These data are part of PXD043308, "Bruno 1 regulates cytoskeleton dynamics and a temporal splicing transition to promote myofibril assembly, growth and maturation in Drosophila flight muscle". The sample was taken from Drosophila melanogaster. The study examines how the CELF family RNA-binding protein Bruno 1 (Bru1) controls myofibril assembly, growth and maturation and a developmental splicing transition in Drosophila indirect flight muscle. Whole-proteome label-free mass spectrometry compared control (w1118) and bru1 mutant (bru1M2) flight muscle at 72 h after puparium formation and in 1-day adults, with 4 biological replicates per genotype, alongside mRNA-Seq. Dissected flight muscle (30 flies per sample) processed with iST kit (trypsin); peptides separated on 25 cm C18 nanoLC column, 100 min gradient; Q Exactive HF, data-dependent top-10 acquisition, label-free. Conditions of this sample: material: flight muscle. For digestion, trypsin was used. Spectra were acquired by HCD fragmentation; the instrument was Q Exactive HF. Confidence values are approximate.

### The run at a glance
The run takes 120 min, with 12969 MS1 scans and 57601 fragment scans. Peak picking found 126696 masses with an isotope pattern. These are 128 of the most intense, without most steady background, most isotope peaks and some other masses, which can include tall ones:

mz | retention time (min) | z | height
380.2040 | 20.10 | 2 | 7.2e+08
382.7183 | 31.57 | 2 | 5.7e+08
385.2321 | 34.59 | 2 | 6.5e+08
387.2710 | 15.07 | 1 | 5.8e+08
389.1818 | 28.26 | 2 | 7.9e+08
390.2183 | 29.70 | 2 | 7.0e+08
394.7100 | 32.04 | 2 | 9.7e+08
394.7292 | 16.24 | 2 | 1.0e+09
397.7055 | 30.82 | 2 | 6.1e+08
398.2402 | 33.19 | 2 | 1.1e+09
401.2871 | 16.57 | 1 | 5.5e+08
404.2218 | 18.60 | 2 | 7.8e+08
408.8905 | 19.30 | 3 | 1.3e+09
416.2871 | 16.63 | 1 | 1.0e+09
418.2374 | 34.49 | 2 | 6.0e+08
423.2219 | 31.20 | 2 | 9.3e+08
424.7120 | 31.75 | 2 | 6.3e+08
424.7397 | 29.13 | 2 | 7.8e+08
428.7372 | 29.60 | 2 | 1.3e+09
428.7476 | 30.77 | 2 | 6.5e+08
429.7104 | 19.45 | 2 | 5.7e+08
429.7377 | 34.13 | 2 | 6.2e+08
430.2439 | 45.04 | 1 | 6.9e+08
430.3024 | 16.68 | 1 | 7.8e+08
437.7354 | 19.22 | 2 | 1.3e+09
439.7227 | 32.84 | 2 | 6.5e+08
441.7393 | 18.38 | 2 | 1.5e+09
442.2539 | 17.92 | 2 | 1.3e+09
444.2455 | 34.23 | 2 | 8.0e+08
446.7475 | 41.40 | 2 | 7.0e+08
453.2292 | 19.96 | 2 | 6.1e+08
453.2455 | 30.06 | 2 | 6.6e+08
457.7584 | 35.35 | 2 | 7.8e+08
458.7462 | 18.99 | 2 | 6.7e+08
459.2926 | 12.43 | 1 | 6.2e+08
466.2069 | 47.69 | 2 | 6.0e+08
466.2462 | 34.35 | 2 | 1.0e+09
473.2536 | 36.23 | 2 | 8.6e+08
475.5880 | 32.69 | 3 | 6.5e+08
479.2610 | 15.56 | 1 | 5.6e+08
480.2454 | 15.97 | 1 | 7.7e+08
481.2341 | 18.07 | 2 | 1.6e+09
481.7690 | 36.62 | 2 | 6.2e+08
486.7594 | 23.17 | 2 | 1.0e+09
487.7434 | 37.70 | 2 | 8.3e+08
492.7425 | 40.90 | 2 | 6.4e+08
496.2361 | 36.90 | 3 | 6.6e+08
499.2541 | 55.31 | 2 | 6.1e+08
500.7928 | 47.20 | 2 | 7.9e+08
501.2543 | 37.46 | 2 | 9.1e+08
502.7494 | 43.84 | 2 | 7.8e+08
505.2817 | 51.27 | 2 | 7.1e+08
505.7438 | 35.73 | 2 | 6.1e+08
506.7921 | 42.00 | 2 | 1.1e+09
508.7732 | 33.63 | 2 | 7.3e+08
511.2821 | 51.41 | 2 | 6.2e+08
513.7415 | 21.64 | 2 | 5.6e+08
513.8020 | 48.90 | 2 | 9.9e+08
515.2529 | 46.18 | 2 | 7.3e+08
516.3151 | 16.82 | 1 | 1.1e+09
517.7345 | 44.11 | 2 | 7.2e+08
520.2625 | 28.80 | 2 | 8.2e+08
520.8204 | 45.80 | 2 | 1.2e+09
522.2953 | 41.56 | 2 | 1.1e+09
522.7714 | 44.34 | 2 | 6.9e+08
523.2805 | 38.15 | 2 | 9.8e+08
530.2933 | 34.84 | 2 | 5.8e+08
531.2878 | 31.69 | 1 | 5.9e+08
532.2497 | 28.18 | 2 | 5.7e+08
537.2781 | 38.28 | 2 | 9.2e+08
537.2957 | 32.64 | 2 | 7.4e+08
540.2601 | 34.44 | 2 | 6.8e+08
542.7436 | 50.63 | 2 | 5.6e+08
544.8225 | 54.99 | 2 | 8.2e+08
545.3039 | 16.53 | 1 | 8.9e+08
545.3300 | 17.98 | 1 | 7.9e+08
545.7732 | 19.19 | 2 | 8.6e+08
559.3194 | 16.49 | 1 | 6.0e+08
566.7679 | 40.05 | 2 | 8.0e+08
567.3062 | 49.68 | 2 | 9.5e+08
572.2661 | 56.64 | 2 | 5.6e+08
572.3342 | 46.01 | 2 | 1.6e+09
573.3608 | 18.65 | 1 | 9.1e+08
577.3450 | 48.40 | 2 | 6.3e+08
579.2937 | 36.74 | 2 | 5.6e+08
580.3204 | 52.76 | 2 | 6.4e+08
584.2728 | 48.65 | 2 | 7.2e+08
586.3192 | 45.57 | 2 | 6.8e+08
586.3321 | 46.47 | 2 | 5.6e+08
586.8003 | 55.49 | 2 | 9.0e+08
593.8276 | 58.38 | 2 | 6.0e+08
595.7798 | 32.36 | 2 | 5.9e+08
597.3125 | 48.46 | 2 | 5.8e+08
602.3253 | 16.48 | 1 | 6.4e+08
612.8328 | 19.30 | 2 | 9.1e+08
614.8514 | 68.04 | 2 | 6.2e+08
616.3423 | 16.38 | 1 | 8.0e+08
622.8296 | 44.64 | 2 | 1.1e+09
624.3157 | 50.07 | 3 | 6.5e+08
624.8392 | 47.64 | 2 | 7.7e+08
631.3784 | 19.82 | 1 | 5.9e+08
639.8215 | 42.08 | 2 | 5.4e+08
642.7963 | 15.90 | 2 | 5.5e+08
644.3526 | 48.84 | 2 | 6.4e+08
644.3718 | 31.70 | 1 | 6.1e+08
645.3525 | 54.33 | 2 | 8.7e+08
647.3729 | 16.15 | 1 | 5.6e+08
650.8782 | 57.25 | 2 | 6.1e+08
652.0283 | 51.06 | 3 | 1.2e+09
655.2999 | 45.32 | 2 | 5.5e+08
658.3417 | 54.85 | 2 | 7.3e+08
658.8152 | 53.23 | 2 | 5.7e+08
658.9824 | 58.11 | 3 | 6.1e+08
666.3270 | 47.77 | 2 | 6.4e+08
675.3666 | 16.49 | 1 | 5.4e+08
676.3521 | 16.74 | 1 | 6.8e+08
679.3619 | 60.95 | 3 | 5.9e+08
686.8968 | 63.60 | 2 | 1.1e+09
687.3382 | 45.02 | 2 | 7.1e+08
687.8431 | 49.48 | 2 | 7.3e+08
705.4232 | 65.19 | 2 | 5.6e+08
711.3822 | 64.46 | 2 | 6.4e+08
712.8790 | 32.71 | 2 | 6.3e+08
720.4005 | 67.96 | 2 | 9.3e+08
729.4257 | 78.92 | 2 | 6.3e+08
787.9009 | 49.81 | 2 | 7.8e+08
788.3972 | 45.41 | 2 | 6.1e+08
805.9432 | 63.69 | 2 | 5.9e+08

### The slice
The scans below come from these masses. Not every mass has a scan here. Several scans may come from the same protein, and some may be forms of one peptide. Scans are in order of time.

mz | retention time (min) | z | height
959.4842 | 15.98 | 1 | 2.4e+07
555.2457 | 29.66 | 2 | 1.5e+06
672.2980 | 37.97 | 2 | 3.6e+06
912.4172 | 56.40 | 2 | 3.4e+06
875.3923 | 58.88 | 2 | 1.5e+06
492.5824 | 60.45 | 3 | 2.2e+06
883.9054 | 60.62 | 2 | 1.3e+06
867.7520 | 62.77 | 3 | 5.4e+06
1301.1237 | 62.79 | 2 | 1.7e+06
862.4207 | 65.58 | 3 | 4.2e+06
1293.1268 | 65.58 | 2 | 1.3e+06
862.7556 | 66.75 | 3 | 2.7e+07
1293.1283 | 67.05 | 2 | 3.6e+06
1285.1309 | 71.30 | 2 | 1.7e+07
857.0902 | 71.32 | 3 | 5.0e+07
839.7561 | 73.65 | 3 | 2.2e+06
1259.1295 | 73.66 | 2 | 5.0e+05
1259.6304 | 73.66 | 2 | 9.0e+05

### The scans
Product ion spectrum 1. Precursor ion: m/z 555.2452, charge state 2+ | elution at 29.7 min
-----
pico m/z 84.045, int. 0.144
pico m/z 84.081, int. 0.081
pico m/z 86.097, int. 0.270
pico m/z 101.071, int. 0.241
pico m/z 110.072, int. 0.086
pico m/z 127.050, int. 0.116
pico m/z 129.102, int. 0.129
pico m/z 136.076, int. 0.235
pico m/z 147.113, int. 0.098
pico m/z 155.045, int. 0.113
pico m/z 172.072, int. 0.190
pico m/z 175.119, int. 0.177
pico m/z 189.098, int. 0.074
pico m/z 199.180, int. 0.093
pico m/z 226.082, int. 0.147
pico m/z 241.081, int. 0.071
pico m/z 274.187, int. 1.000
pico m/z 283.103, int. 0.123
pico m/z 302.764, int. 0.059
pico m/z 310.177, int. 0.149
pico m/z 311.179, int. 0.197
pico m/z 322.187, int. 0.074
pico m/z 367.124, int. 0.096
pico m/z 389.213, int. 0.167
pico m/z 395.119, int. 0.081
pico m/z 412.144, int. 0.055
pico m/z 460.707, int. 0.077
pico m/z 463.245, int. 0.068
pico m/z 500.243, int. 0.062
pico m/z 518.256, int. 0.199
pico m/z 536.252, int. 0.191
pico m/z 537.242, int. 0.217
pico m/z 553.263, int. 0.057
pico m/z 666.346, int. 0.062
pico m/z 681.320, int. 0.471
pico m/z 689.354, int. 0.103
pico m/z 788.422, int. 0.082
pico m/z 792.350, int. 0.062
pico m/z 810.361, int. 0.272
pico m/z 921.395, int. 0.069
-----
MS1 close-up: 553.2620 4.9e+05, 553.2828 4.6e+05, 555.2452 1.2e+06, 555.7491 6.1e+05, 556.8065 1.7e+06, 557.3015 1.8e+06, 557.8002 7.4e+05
Annotation:
ion	m/z
imm(E-H2O)	84.045
imm(Q)	101.071
imm(Y)	136.076
b(2)-NH3+	155.045
b(2)+	172.072
y(1)+	175.119
y(2)+	274.187
b(3)-NH3+	283.103
y(3)+	389.213
b(4)-NH3+	412.144
y(7)-H2O++	460.707
y(4)-H2O+	500.243
y(4)+	518.256
y(5)+	681.320
y(6)-H2O+	792.350
y(6)+	810.361
y(7)-NH3+	921.395
Ranked matches:
  GNQEYEDVR (confidence 0.99)

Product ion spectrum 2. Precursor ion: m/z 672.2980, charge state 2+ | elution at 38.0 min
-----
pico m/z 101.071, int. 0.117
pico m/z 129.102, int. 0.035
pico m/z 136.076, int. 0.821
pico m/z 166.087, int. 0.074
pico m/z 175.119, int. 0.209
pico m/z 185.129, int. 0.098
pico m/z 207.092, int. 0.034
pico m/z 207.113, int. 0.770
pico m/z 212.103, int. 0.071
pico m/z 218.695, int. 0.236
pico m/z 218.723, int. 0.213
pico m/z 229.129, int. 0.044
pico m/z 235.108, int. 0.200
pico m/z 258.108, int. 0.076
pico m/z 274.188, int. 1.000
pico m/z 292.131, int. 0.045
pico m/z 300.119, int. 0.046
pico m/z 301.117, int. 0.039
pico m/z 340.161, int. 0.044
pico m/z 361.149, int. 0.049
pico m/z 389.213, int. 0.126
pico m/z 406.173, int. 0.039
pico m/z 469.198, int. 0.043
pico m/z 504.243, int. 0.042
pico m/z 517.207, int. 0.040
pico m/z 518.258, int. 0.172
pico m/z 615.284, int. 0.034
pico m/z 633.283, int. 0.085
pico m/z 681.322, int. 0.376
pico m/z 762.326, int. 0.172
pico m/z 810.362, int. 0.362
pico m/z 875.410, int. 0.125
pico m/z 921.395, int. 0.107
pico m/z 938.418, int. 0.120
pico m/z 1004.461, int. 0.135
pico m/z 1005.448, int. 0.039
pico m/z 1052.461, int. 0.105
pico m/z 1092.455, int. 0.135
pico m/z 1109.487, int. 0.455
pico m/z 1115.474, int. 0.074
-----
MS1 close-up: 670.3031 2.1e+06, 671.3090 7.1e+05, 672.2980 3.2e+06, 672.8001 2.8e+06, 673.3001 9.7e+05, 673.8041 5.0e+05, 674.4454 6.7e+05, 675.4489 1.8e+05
Relative to scan 1, the neutral mass is about 234.11 Da heavier. Shared peaks include scan 1's y(1)+, y(2)+, y(3)+, y(4)+, y(5)+ and y(6)+. Shifted by that mass: scan 1's b(2)+ to 406.173 (b(4)+ here).
Annotation:
ion	m/z
imm(Q)	101.071
imm(Y)	136.076
y(1)+	175.119
a(2)+	207.113
b(2)+	235.108
internal QE	258.108
y(2)+	274.188
b(3)+	292.131
y(3)+	389.213
b(4)+	406.173
b(5)-NH3+	517.207
y(4)+	518.258
y(5)+	681.322
y(6)+	810.362
y(7)-NH3+	921.395
y(7)+	938.418
y(8)+	1052.461
y(9)-NH3+	1092.455
y(9)+	1109.487
Ranked matches:
  AYGNQEYEDVR (confidence 0.99)

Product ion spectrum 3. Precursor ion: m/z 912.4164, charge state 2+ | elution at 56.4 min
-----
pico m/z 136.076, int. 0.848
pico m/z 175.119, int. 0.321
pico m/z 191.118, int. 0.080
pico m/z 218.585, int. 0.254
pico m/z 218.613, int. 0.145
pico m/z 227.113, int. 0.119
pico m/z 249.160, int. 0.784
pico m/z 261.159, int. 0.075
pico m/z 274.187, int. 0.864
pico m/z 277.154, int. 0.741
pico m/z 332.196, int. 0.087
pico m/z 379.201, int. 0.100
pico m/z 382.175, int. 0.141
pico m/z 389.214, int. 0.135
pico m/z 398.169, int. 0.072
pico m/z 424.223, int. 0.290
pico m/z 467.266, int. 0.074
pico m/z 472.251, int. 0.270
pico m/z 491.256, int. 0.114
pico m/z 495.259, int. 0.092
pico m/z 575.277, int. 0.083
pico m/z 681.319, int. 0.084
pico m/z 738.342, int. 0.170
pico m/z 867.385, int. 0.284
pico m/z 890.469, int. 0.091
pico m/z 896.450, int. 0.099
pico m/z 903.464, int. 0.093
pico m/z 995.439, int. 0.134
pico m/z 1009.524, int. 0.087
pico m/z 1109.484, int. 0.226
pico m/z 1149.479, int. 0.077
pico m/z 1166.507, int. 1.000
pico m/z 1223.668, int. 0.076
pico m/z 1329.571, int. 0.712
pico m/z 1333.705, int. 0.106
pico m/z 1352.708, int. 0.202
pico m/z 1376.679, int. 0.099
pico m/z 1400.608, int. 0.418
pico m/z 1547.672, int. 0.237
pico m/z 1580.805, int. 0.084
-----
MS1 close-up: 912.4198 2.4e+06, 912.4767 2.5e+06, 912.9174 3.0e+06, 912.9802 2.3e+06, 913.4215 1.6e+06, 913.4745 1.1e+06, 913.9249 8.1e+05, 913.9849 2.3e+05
Compared with scan 2, this peptide measures about 480.24 Da heavier. Recurring here: scan 2's y(1)+, y(2)+ and y(3)+.
Annotation:
ion	m/z
imm(Y)	136.076
y(1)+	175.119
a(2)+	249.160
internal LF	261.159
y(2)+	274.187
b(2)+	277.154
internal LFA	332.196
internal FAY	382.175
y(3)+	389.214
b(3)+	424.223
a(4)+	467.266
b(4)+	495.259
y(4)+	575.277
y(5)+	738.342
y(6)+	867.385
y(7)+	995.439
y(8)+	1109.484
y(9)-NH3+	1149.479
y(9)+	1166.507
y(10)+	1329.571
y(11)+	1400.608
y(12)+	1547.672
Ranked matches:
  YLFAYGNQEYE(cam)DVR (confidence 0.75)

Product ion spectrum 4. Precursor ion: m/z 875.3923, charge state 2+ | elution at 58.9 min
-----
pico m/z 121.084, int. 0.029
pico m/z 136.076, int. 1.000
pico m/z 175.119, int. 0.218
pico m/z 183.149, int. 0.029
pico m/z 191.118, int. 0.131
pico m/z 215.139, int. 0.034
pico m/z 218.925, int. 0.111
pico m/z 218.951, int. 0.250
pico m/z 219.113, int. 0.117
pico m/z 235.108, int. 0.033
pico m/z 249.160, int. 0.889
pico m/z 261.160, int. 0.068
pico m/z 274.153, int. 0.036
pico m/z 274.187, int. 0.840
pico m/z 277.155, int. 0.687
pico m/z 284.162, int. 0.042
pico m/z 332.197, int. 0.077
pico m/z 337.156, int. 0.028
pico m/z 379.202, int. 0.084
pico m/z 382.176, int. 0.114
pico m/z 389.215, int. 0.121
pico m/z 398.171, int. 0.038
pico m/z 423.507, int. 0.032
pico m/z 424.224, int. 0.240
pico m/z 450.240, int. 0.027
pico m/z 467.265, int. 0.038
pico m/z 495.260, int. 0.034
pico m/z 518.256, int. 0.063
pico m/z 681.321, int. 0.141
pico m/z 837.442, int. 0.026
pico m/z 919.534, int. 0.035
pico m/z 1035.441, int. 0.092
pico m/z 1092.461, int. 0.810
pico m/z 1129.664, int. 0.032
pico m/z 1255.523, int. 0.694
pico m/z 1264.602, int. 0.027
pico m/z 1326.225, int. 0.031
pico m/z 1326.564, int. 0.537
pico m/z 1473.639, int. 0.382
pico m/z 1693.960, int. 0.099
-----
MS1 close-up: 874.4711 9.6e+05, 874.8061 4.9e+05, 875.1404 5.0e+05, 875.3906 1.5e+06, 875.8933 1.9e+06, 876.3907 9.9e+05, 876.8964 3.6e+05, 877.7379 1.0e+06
Relative to scan 2, the neutral mass is about 406.19 Da heavier. Recurring here: that scan's y(1)+, y(2)+, y(3)+, y(4)+ and y(5)+.
Annotation:
ion	m/z
imm(Y)	136.076
y(1)+	175.119
internal FA-CO	191.118
internal FA	219.113
internal AY	235.108
a(2)+	249.160
internal LF	261.160
y(2)+	274.187
b(2)+	277.155
internal LFA	332.197
internal FAY	382.176
y(3)+	389.215
b(3)+	424.224
a(4)+	467.265
b(4)+	495.260
y(4)+	518.256
y(5)+	681.321
y(8)+	1035.441
y(9)+	1092.461
y(10)+	1255.523
y(11)+	1326.564
y(12)+	1473.639
Ranked matches:
  YLFAYGN(-nh3)QEYEDVR (confidence 0.65)
  YLFAYGNQ(-nh3)EYEDVR (confidence 0.05)
The fragments leave the site open.

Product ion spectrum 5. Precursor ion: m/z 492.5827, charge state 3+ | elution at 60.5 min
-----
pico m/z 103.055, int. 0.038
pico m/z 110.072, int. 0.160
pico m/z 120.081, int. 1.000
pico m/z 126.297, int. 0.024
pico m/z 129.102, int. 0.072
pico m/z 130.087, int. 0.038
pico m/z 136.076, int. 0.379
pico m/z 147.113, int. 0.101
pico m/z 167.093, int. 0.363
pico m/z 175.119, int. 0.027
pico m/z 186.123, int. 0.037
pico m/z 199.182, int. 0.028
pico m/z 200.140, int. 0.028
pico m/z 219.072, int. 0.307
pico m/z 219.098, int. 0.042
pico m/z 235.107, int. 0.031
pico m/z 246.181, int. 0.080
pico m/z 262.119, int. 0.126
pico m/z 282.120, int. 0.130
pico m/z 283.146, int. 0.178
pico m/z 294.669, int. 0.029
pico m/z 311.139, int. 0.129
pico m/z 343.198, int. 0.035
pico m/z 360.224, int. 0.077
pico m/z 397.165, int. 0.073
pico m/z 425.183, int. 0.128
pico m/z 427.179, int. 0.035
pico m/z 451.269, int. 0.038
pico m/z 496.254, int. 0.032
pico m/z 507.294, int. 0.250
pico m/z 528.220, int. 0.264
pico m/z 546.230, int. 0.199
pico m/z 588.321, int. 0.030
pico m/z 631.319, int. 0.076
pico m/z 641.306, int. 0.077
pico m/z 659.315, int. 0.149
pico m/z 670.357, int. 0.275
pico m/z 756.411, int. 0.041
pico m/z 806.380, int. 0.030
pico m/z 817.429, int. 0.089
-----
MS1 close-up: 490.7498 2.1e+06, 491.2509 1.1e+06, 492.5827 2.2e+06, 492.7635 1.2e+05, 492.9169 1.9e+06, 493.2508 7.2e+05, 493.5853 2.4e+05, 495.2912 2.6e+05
Annotation:
ion	m/z
imm(H)	110.072
imm(F)	120.081
y(1)-H2O+	129.102
y(1)-NH3+	130.087
imm(Y)	136.076
y(1)+	147.113
a(1)+	167.093
y(2)+	246.181
internal FN	262.119
b(2)+	282.120
internal FY-CO	283.146
internal FY	311.139
y(3)-NH3+	343.198
y(3)+	360.224
internal YFN	425.183
y(4)+	507.294
b(4)-H2O+	528.220
b(4)+	546.230
a(5)+	631.319
b(5)-H2O+	641.306
b(5)+	659.315
y(5)+	670.357
b(6)+	806.380
y(6)+	817.429
Ranked matches:
  H(cam)SYTLFYFNVK (confidence 0.50)
  (cam)-HSYTLFYFNVK (confidence 0.25)
The fragments leave the site open.

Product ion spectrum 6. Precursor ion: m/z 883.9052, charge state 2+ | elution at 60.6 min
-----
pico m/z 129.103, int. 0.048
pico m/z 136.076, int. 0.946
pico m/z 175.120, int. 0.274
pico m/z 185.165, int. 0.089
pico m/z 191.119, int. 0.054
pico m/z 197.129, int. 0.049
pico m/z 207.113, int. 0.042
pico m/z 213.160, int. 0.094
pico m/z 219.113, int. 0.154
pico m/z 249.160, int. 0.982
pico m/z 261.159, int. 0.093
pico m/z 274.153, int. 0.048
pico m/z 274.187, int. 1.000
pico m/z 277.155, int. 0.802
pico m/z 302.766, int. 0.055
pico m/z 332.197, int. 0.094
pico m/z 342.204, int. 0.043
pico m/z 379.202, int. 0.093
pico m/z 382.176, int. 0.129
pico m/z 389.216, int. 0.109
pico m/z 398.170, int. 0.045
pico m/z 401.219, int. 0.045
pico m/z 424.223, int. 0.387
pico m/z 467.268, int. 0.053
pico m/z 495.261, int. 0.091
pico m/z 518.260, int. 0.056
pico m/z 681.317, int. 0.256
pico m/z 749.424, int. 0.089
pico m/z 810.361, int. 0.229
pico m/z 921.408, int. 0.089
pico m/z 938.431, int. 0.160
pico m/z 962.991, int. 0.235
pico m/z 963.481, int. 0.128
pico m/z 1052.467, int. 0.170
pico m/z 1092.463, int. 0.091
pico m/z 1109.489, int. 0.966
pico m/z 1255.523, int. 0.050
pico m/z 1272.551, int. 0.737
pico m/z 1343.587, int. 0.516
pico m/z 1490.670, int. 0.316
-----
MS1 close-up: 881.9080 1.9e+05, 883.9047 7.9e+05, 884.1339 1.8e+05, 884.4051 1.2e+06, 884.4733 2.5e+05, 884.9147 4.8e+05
Relative to scan 2, this peptide measures about 423.21 Da heavier. Shared peaks include scan 2's y(2)+, y(3)+, y(4)+, y(5)+, y(6)+, y(7)+, y(8)+ and y(9)+.
Annotation:
ion	m/z
imm(Y)	136.076
y(1)+	175.120
internal FA-CO	191.119
internal FA	219.113
a(2)+	249.160
internal LF	261.159
y(2)+	274.187
b(2)+	277.155
internal LFA	332.197
internal FAY	382.176
y(3)+	389.216
b(3)+	424.223
a(4)+	467.268
b(4)+	495.261
y(4)+	518.260
y(5)+	681.317
y(6)+	810.361
y(7)-NH3+	921.408
y(7)+	938.431
y(8)+	1052.467
y(9)-NH3+	1092.463
y(9)+	1109.489
y(10)-NH3+	1255.523
y(10)+	1272.551
y(11)+	1343.587
y(12)+	1490.670
Ranked matches:
  YLFAYGNQEYEDVR (confidence 0.99)

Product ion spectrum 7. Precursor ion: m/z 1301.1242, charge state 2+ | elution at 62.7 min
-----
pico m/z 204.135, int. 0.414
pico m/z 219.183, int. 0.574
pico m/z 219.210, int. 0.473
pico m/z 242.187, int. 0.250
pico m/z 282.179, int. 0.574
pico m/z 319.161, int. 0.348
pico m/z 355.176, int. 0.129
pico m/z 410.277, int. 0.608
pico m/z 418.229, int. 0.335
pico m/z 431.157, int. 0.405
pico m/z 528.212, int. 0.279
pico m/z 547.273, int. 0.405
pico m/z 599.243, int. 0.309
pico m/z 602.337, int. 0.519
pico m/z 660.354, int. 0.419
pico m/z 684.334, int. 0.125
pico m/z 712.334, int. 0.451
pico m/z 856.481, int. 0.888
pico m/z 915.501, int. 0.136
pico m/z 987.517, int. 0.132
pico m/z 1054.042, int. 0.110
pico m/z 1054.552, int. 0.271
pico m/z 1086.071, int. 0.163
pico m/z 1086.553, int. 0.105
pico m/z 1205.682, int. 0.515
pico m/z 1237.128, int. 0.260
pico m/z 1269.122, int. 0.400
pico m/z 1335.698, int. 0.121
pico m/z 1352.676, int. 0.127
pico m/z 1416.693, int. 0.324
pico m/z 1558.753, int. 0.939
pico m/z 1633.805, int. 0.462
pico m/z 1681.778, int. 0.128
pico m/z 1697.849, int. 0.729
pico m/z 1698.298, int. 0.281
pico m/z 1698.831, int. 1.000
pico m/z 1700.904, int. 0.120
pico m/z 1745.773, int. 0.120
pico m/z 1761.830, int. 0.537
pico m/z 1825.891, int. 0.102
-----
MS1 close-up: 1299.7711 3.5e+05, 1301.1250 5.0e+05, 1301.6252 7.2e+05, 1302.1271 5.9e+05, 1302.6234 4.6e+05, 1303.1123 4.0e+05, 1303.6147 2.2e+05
Annotation:
ion	m/z
y(2)+	204.135
y(3)+	319.161
internal WPA	355.176
internal PALK	410.277
y(4)+	418.229
b(3)+	431.157
b(4)+	528.212
y(5)+	547.273
b(5)+	599.243
y(6)+	660.354
a(6)+	684.334
b(6)+	712.334
y(8)+	856.481
y(9)+	987.517
precursor-CH4SO++	1269.122
y(13)+	1416.693
b(15)-CH4SO+	1681.778
b(15)+	1745.773
y(16)+	1761.830
Ranked matches:
  DEWPALKPTM(ox)PM(ox)GQMPVLEVDGK (confidence 0.95)

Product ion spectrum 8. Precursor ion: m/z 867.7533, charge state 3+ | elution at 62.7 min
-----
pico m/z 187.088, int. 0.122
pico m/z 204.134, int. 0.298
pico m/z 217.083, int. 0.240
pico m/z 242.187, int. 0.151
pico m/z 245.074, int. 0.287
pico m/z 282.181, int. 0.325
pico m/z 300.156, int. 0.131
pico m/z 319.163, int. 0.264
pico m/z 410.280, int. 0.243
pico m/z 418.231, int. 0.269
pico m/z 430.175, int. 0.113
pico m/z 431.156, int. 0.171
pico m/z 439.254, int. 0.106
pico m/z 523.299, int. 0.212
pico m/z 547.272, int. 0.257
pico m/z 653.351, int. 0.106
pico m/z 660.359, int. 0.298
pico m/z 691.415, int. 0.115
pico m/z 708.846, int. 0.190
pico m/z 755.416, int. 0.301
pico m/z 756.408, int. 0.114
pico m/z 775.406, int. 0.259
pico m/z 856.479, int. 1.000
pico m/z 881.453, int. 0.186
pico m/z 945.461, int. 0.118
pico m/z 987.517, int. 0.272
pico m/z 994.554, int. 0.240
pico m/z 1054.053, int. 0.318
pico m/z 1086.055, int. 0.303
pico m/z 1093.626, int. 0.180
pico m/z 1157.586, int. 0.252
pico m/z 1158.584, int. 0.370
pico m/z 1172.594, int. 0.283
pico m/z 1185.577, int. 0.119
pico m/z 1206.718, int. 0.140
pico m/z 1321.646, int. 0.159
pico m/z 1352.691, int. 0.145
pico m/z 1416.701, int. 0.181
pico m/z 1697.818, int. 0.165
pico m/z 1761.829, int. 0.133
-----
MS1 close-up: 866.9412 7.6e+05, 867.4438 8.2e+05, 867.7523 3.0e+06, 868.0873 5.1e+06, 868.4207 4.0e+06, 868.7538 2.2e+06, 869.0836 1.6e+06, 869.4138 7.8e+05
The same neutral mass as scan 7, in a different charge state and at about the same time. Recurring here: that scan's y(3)+, y(4)+, y(5)+, y(6)+, y(8)+, y(9)+, y(13)+ and y(16)+.
Annotation:
ion	m/z
y(2)+	204.134
a(2)+	217.083
internal LK	242.187
b(2)+	245.074
internal PAL	282.181
y(3)+	319.163
y(4)+	418.231
internal PM(ox)GQ	430.175
b(3)+	431.156
internal PVLE	439.254
y(5)+	547.272
internal PVLEVD	653.351
y(6)+	660.359
y(13)++	708.846
y(8)+	856.479
y(17)++	945.461
y(9)+	987.517
y(20)-CH4SO++	1054.053
y(20)++	1086.055
y(11)+	1172.594
b(10)+	1185.577
y(13)-CH4SO+	1352.691
y(13)+	1416.701
y(16)-CH4SO+	1697.818
y(16)+	1761.829
Ranked matches:
  DEWPALKPTM(ox)PM(ox)GQMPVLEVDGK (confidence 0.99)

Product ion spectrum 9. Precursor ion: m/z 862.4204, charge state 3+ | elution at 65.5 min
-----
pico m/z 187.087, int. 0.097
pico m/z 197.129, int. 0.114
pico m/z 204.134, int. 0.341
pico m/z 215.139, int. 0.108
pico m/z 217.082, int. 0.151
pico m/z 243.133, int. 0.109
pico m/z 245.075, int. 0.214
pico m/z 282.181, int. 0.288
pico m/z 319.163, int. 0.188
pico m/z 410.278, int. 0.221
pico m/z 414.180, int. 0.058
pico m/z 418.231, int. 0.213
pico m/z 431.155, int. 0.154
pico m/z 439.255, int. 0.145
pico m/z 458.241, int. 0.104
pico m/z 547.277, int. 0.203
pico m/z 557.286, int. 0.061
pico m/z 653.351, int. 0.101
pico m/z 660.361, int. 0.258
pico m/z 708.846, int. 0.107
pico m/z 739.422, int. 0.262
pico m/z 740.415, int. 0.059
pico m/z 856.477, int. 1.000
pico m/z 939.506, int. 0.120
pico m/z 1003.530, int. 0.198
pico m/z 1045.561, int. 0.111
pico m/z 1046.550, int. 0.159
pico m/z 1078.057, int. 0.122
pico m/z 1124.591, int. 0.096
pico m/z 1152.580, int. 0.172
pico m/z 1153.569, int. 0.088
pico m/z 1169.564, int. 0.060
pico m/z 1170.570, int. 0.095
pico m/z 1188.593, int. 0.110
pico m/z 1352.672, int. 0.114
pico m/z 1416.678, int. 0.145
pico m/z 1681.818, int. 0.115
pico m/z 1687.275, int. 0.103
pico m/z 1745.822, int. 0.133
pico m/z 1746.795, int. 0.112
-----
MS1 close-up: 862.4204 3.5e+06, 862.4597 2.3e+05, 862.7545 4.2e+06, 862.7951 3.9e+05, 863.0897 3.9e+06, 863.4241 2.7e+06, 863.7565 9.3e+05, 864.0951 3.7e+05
Relative to scan 7, this peptide measures about 15.99 Da lighter. Recurring here: scan 7's b(3)+, y(2)+, y(3)+, y(4)+, y(5)+, y(6)+, y(8)+ and y(13)+. Shifted by that mass: scan 7's y(16)+ to 1745.822.
Annotation:
ion	m/z
internal PV	197.129
y(2)+	204.134
internal LE-CO	215.139
a(2)+	217.082
internal LE	243.133
b(2)+	245.075
internal PAL	282.181
y(3)+	319.163
internal PALK	410.278
internal PMGQ	414.180
y(4)+	418.231
b(3)+	431.155
internal PVLE	439.255
internal KPTM	458.241
y(5)+	547.277
y(10)-H2O++	557.286
internal PVLEVD	653.351
y(6)+	660.361
y(13)++	708.846
y(8)+	856.477
y(9)+	1003.530
y(20)++	1078.057
y(11)-CH4SO+	1124.591
b(10)+	1169.564
y(11)-H2O+	1170.570
y(11)+	1188.593
y(13)+	1416.678
y(16)+	1745.822
Ranked matches:
  DEWPALKPTMPMGQM(ox)PVLEVDGK (confidence 0.99)

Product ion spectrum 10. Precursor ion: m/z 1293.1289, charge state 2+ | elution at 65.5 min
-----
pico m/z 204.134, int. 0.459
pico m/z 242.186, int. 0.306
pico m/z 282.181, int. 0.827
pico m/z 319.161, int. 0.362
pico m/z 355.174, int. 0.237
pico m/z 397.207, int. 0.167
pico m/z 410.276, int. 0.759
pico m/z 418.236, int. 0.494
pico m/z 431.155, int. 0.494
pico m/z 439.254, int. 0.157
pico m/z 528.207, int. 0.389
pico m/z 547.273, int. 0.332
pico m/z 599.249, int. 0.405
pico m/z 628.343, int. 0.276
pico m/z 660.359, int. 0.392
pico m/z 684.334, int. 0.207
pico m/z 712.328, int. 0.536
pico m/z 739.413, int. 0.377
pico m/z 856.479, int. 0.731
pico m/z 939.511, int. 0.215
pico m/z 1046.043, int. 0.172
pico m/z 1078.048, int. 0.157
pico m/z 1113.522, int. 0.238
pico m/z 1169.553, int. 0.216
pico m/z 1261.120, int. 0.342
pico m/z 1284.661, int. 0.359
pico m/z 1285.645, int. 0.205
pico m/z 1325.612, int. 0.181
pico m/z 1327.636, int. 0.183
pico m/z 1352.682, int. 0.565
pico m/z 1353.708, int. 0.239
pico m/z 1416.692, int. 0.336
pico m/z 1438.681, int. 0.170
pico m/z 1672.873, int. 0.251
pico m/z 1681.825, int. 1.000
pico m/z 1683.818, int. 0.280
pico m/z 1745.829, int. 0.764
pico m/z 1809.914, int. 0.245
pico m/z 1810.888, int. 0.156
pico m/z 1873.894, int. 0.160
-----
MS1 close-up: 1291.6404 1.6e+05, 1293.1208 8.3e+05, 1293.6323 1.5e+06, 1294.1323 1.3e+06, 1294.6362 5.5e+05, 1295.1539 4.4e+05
Same neutral mass as scan 9, in a different charge state and at about the same time. Shared peaks include that scan's y(3)+, y(4)+, y(5)+, y(6)+, y(8)+, y(13)+, y(16)+ and y(20)++.
Annotation:
ion	m/z
y(2)+	204.134
internal LK	242.186
internal PAL	282.181
y(3)+	319.161
internal WPA	355.174
internal PALK	410.276
y(4)+	418.236
b(3)+	431.155
internal PVLE	439.254
b(4)+	528.207
y(5)+	547.273
b(5)+	599.249
y(6)+	660.359
a(6)+	684.334
b(6)+	712.328
y(8)+	856.479
y(9)-CH4SO+	939.511
y(20)++	1078.048
b(10)+	1169.553
precursor-CH4SO++	1261.120
y(13)-CH4SO+	1352.682
y(13)+	1416.692
y(16)-CH4SO+	1681.825
y(16)+	1745.829
y(17)-CH4SO+	1809.914
y(17)+	1873.894
Ranked matches:
  DEWPALKPTMPMGQM(ox)PVLEVDGK (confidence 0.50)
  DEWPALKPTMPM(ox)GQMPVLEVDGK (confidence 0.45)
The fragments leave the site open.

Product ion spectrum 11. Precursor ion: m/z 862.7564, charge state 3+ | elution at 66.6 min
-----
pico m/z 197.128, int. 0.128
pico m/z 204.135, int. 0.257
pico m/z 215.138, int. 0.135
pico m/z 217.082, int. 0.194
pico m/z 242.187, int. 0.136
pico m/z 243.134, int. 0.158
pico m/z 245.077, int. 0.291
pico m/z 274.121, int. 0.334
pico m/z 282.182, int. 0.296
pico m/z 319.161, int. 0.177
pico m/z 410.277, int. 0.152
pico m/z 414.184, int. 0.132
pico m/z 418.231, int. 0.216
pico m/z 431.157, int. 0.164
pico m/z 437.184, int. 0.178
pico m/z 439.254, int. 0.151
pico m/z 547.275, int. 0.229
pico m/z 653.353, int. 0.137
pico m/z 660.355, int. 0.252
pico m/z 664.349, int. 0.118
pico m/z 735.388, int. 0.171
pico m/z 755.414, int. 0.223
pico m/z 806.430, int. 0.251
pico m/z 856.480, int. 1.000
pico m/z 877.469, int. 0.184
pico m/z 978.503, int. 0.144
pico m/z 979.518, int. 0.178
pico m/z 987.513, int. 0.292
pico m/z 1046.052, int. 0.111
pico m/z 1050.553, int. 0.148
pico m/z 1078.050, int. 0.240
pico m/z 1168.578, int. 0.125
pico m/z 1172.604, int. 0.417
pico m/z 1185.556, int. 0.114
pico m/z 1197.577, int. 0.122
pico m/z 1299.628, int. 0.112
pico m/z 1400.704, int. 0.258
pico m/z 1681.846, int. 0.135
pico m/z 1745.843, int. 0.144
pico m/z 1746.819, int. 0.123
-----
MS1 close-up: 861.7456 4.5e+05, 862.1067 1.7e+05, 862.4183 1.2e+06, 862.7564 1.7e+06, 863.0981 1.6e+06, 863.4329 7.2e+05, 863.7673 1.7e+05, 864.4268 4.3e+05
Annotation:
ion	m/z
internal PV	197.128
y(2)+	204.135
internal LE-CO	215.138
a(2)+	217.082
internal LK	242.187
internal LE	243.134
b(2)+	245.077
internal PAL	282.182
y(3)+	319.161
internal PALK	410.277
internal PMGQ	414.184
y(4)+	418.231
b(3)+	431.157
internal PVLE	439.254
y(5)+	547.275
internal PVLEVD	653.353
y(6)+	660.355
y(8)+	856.480
y(9)+	987.513
y(20)-CH4SO++	1046.052
y(20)++	1078.050
y(11)+	1172.604
b(10)+	1185.556
y(13)+	1400.704
y(16)+	1745.843
Ranked matches:
  DEWPALKPTM(ox)PMGQMPVLEVDGK with an M+1 precursor (confidence 0.98)

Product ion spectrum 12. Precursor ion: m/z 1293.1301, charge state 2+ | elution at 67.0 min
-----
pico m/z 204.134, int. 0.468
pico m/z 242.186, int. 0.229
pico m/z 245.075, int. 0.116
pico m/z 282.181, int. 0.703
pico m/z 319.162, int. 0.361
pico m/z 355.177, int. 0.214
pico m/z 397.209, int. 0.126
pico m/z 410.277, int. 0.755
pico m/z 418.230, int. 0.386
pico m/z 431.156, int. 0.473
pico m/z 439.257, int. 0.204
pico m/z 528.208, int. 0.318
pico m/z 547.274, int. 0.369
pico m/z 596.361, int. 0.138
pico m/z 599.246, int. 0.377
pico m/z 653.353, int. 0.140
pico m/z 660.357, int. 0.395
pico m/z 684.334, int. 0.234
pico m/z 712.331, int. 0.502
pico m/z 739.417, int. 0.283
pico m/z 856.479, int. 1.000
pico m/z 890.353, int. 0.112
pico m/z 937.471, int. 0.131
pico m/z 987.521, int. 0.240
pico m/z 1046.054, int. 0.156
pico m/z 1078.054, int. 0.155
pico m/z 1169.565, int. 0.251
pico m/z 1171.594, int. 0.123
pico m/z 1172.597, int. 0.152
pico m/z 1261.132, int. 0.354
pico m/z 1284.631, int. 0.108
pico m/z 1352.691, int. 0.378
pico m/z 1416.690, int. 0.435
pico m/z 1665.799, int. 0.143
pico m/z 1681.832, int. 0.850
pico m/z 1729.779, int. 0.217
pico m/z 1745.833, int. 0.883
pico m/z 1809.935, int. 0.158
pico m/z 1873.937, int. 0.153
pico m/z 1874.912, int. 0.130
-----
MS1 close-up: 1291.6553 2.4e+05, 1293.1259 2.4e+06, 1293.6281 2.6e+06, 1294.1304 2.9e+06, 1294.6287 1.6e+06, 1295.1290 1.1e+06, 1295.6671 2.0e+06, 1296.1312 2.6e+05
Same neutral mass as scan 9, in a different charge state, but 2 min later. A modification may sit on another residue here, which would move the fragments between the two sites. Recurring here: that scan's y(3)+, y(4)+, y(5)+, y(6)+, y(8)+, y(13)+, y(16)+ and y(20)++.
Annotation:
ion	m/z
y(2)+	204.134
internal LK	242.186
b(2)+	245.075
internal PAL	282.181
y(3)+	319.162
internal WPA	355.177
internal PALK	410.277
y(4)+	418.230
b(3)+	431.156
internal PVLE	439.257
b(4)+	528.208
y(5)+	547.274
b(5)+	599.246
internal PVLEVD	653.353
y(6)+	660.357
a(6)+	684.334
b(6)+	712.331
y(8)+	856.479
b(8)+	937.471
y(9)+	987.521
y(20)-CH4SO++	1046.054
y(20)++	1078.054
b(10)+	1169.565
y(11)+	1172.597
precursor-CH4SO++	1261.132
y(13)-CH4SO+	1352.691
y(13)+	1416.690
y(16)-CH4SO+	1681.832
b(15)+	1729.779
y(16)+	1745.833
y(17)-CH4SO+	1809.935
y(17)+	1873.937
Ranked matches:
  DEWPALKPTMPM(ox)GQMPVLEVDGK (confidence 0.99)

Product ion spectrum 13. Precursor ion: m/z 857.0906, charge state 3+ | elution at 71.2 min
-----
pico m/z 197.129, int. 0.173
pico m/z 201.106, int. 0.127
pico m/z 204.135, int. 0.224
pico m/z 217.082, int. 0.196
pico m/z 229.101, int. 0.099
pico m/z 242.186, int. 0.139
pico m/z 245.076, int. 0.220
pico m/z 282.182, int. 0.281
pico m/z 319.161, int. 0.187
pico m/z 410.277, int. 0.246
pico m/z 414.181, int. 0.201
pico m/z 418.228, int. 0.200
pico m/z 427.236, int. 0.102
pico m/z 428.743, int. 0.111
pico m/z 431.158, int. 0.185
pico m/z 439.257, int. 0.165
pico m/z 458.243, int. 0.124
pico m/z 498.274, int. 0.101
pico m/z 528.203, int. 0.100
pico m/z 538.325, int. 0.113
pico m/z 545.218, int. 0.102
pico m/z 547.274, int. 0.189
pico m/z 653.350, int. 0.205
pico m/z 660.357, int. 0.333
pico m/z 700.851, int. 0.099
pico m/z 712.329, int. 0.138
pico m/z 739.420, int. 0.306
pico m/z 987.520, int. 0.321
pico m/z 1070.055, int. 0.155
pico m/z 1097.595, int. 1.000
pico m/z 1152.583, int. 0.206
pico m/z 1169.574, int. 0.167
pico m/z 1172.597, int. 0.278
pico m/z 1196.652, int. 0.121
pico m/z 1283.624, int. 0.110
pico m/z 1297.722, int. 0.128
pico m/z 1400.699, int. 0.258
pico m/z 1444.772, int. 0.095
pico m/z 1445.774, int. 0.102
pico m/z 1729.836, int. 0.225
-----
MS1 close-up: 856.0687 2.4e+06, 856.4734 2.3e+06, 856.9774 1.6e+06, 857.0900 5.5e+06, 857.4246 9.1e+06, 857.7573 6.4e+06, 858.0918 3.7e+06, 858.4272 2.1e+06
Compared with scan 9, the neutral mass is about 15.99 Da lighter. Recurring here: scan 9's b(2)+, b(3)+, b(10)+, y(2)+, y(3)+, y(4)+, y(5)+ and y(6)+. Moved by the same mass, divided by the ion's charge: scan 9's y(9)+ to 987.520, y(11)+ to 1172.597, y(13)+ to 1400.699, y(13)++ to 700.851, y(16)+ to 1729.836.
Annotation:
ion	m/z
internal PV	197.129
y(4)-NH3++	201.106
y(2)+	204.135
a(2)+	217.082
internal MP	229.101
internal LK	242.186
b(2)+	245.076
internal PAL	282.182
y(3)+	319.161
internal PALK	410.277
internal PMGQ	414.181
y(4)+	418.228
y(8)++	428.743
b(3)+	431.158
internal PVLE	439.257
internal KPTM	458.243
b(4)+	528.203
internal PVLEV	538.325
internal PMGQM	545.218
y(5)+	547.274
internal PVLEVD	653.350
y(6)+	660.357
y(13)++	700.851
b(6)+	712.329
y(9)+	987.520
y(20)++	1070.055
b(10)+	1169.574
y(11)+	1172.597
y(13)+	1400.699
y(16)+	1729.836
Ranked matches:
  DEWPALKPTMPMGQMPVLEVDGK (confidence 0.99)

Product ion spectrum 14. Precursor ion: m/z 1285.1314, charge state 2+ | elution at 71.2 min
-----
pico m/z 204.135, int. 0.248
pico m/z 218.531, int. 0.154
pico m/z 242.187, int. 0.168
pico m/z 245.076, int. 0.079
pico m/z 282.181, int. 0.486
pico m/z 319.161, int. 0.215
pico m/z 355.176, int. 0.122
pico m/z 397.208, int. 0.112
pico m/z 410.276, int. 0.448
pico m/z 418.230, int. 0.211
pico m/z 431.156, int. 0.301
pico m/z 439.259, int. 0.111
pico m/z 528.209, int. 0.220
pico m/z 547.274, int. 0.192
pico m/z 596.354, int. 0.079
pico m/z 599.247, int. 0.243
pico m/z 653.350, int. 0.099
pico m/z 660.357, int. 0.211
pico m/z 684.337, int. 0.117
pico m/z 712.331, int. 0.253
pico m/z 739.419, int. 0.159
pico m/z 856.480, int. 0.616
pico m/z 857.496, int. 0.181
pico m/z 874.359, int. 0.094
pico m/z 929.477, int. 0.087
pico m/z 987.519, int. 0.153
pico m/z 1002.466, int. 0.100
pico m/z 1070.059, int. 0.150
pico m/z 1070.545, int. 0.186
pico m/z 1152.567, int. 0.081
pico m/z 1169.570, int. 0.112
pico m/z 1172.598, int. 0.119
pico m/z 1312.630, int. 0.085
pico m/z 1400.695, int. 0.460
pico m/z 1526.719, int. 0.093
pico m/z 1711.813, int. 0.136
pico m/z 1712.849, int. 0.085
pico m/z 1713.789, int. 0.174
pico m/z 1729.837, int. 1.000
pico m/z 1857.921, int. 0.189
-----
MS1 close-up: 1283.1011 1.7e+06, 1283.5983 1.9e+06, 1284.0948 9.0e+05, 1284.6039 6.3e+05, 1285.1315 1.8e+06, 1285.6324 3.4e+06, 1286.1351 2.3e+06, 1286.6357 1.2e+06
The same neutral mass as scan 13, in a different charge state and at about the same time. The peaks in common include scan 13's y(4)+, y(5)+, y(6)+, y(9)+, y(11)+, y(13)+, y(16)+ and y(20)++.
Annotation:
ion	m/z
y(2)+	204.135
internal LK	242.187
b(2)+	245.076
internal PAL	282.181
y(3)+	319.161
internal WPA	355.176
internal PALK	410.276
y(4)+	418.230
b(3)+	431.156
internal PVLE	439.259
b(4)+	528.209
y(5)+	547.274
b(5)+	599.247
internal PVLEVD	653.350
y(6)+	660.357
a(6)+	684.337
b(6)+	712.331
y(8)+	856.480
y(17)++	929.477
y(9)+	987.519
y(20)++	1070.059
b(10)+	1169.570
y(11)+	1172.598
y(13)+	1400.695
y(16)-H2O+	1711.813
b(15)+	1713.789
y(16)+	1729.837
y(17)+	1857.921
Ranked matches:
  DEWPALKPTMPMGQMPVLEVDGK (confidence 0.99)

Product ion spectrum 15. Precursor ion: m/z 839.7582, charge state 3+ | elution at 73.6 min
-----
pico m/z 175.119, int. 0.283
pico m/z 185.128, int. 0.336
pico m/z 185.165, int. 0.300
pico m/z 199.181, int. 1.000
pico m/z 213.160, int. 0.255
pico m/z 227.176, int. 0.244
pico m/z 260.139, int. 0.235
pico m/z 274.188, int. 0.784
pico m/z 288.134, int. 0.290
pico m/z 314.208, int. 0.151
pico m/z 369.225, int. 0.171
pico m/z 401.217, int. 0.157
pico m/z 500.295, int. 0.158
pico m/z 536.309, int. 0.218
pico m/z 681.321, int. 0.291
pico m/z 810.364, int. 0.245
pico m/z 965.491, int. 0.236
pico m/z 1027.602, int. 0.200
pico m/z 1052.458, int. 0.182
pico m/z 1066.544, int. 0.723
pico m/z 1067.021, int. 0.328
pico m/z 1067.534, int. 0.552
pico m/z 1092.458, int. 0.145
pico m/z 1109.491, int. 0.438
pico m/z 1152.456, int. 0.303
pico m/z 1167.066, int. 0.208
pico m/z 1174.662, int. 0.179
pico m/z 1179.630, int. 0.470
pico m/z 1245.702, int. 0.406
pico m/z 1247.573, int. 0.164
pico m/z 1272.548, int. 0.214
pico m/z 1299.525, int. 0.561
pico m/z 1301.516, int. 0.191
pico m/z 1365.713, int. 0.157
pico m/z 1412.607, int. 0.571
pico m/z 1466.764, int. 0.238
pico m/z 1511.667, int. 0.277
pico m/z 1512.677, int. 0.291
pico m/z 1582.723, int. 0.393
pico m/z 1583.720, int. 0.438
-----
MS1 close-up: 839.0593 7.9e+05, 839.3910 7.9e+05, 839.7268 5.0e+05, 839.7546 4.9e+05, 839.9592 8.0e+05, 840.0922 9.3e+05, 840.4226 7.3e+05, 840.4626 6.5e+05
Compared with scan 6, the neutral mass is about 750.46 Da heavier. Recurring here: scan 6's y(1)+, y(2)+, y(5)+, y(6)+, y(8)+, y(9)+ and y(10)+. Shifted by that mass: that scan's b(2)+ to 1027.602 (b(9)+ here), b(3)+ to 1174.662 (b(10)+ here), b(4)+ to 1245.702 (b(11)+ here).
Annotation:
ion	m/z
y(1)+	175.119
b(2)+	185.128
y(2)+	274.188
y(5)+	681.321
y(6)+	810.364
b(9)+	1027.602
y(8)+	1052.458
y(17)++	1067.021
y(9)-NH3+	1092.458
y(9)+	1109.491
y(19)++	1167.066
b(10)+	1174.662
b(11)+	1245.702
y(10)+	1272.548
Ranked matches:
  ALAEPLRYLFAYGNQEYEDVR (confidence 0.90)

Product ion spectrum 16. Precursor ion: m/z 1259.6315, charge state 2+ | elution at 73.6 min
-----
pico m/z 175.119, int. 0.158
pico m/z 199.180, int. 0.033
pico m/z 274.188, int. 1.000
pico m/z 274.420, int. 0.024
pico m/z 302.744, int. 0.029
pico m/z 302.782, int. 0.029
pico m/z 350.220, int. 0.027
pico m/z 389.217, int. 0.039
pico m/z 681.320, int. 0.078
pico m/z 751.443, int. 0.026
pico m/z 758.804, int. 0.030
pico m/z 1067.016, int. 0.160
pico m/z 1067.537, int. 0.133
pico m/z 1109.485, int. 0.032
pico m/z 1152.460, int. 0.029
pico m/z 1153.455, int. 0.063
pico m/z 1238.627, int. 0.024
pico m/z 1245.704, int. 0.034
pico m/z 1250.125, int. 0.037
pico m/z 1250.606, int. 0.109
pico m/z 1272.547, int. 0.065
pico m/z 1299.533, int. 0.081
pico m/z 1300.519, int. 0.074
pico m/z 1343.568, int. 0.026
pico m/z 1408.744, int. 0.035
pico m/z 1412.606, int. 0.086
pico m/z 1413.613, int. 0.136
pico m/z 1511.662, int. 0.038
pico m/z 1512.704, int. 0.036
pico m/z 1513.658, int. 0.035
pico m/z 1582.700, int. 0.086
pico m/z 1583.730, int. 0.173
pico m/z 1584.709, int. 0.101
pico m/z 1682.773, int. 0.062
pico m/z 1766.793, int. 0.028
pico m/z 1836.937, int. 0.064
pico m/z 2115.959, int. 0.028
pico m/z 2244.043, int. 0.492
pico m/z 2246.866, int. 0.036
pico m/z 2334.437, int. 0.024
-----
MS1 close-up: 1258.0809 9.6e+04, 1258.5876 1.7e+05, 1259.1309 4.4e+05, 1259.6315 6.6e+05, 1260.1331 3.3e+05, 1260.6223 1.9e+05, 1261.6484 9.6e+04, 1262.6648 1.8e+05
Annotation:
ion	m/z
y(1)+	175.119
y(2)+	274.188
y(3)+	389.217
y(5)+	681.320
b(7)+	751.443
y(17)++	1067.016
y(9)+	1109.485
b(11)+	1245.704
precursor-H2O++	1250.125
precursor-NH3++	1250.606
y(10)+	1272.547
y(11)+	1343.568
b(12)+	1408.744
y(14)+	1766.793
b(16)+	1836.937
b(19)+	2244.043
Ranked matches:
  ALAEPLRYLFAYGNQEYEDVR with an M+1 precursor (confidence 0.90)

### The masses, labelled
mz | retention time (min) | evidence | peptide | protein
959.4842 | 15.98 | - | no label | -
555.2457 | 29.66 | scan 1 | GNQEYEDVR | GstS1
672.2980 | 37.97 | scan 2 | AYGNQEYEDVR | GstS1
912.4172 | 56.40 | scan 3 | YLFAYGNQEYE(cam)DVR (uncertain) | GstS1, if the peptide is right
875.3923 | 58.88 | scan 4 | YLFAYGN(-nh3)QEYEDVR (uncertain) | GstS1, if the peptide is right
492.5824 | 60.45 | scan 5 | H(cam)SYTLFYFNVK (uncertain) | GstS1, if the peptide is right
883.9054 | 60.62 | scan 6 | YLFAYGNQEYEDVR | GstS1
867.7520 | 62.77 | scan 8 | DEWPALKPTM(ox)PM(ox)GQMPVLEVDGK | GstS1
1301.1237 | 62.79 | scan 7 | DEWPALKPTM(ox)PM(ox)GQMPVLEVDGK | GstS1
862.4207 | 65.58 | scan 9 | DEWPALKPTMPMGQM(ox)PVLEVDGK | GstS1
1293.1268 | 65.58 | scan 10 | DEWPALKPTMPMGQM(ox)PVLEVDGK (site uncertain) | GstS1
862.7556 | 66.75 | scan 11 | DEWPALKPTM(ox)PMGQMPVLEVDGK with an M+1 precursor | GstS1
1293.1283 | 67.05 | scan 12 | DEWPALKPTMPM(ox)GQMPVLEVDGK | GstS1
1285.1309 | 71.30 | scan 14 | DEWPALKPTMPMGQMPVLEVDGK | GstS1
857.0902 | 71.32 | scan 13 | DEWPALKPTMPMGQMPVLEVDGK | GstS1
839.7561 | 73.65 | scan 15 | ALAEPLRYLFAYGNQEYEDVR | GstS1
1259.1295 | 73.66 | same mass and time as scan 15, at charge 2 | ALAEPLRYLFAYGNQEYEDVR | GstS1
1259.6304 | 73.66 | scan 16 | ALAEPLRYLFAYGNQEYEDVR with an M+1 precursor | GstS1

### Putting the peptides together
- Scans 1, 2, 6, 7, 8, 9, 10, 11, 12, 13, 14, 15 and 16: 5 peptides of Glutathione S-transferase S1 (GstS1, P41043). These scans cover residues 59-79 and 83-105 of its 249 residues. Scans 3, 4 and 5 may belong here too.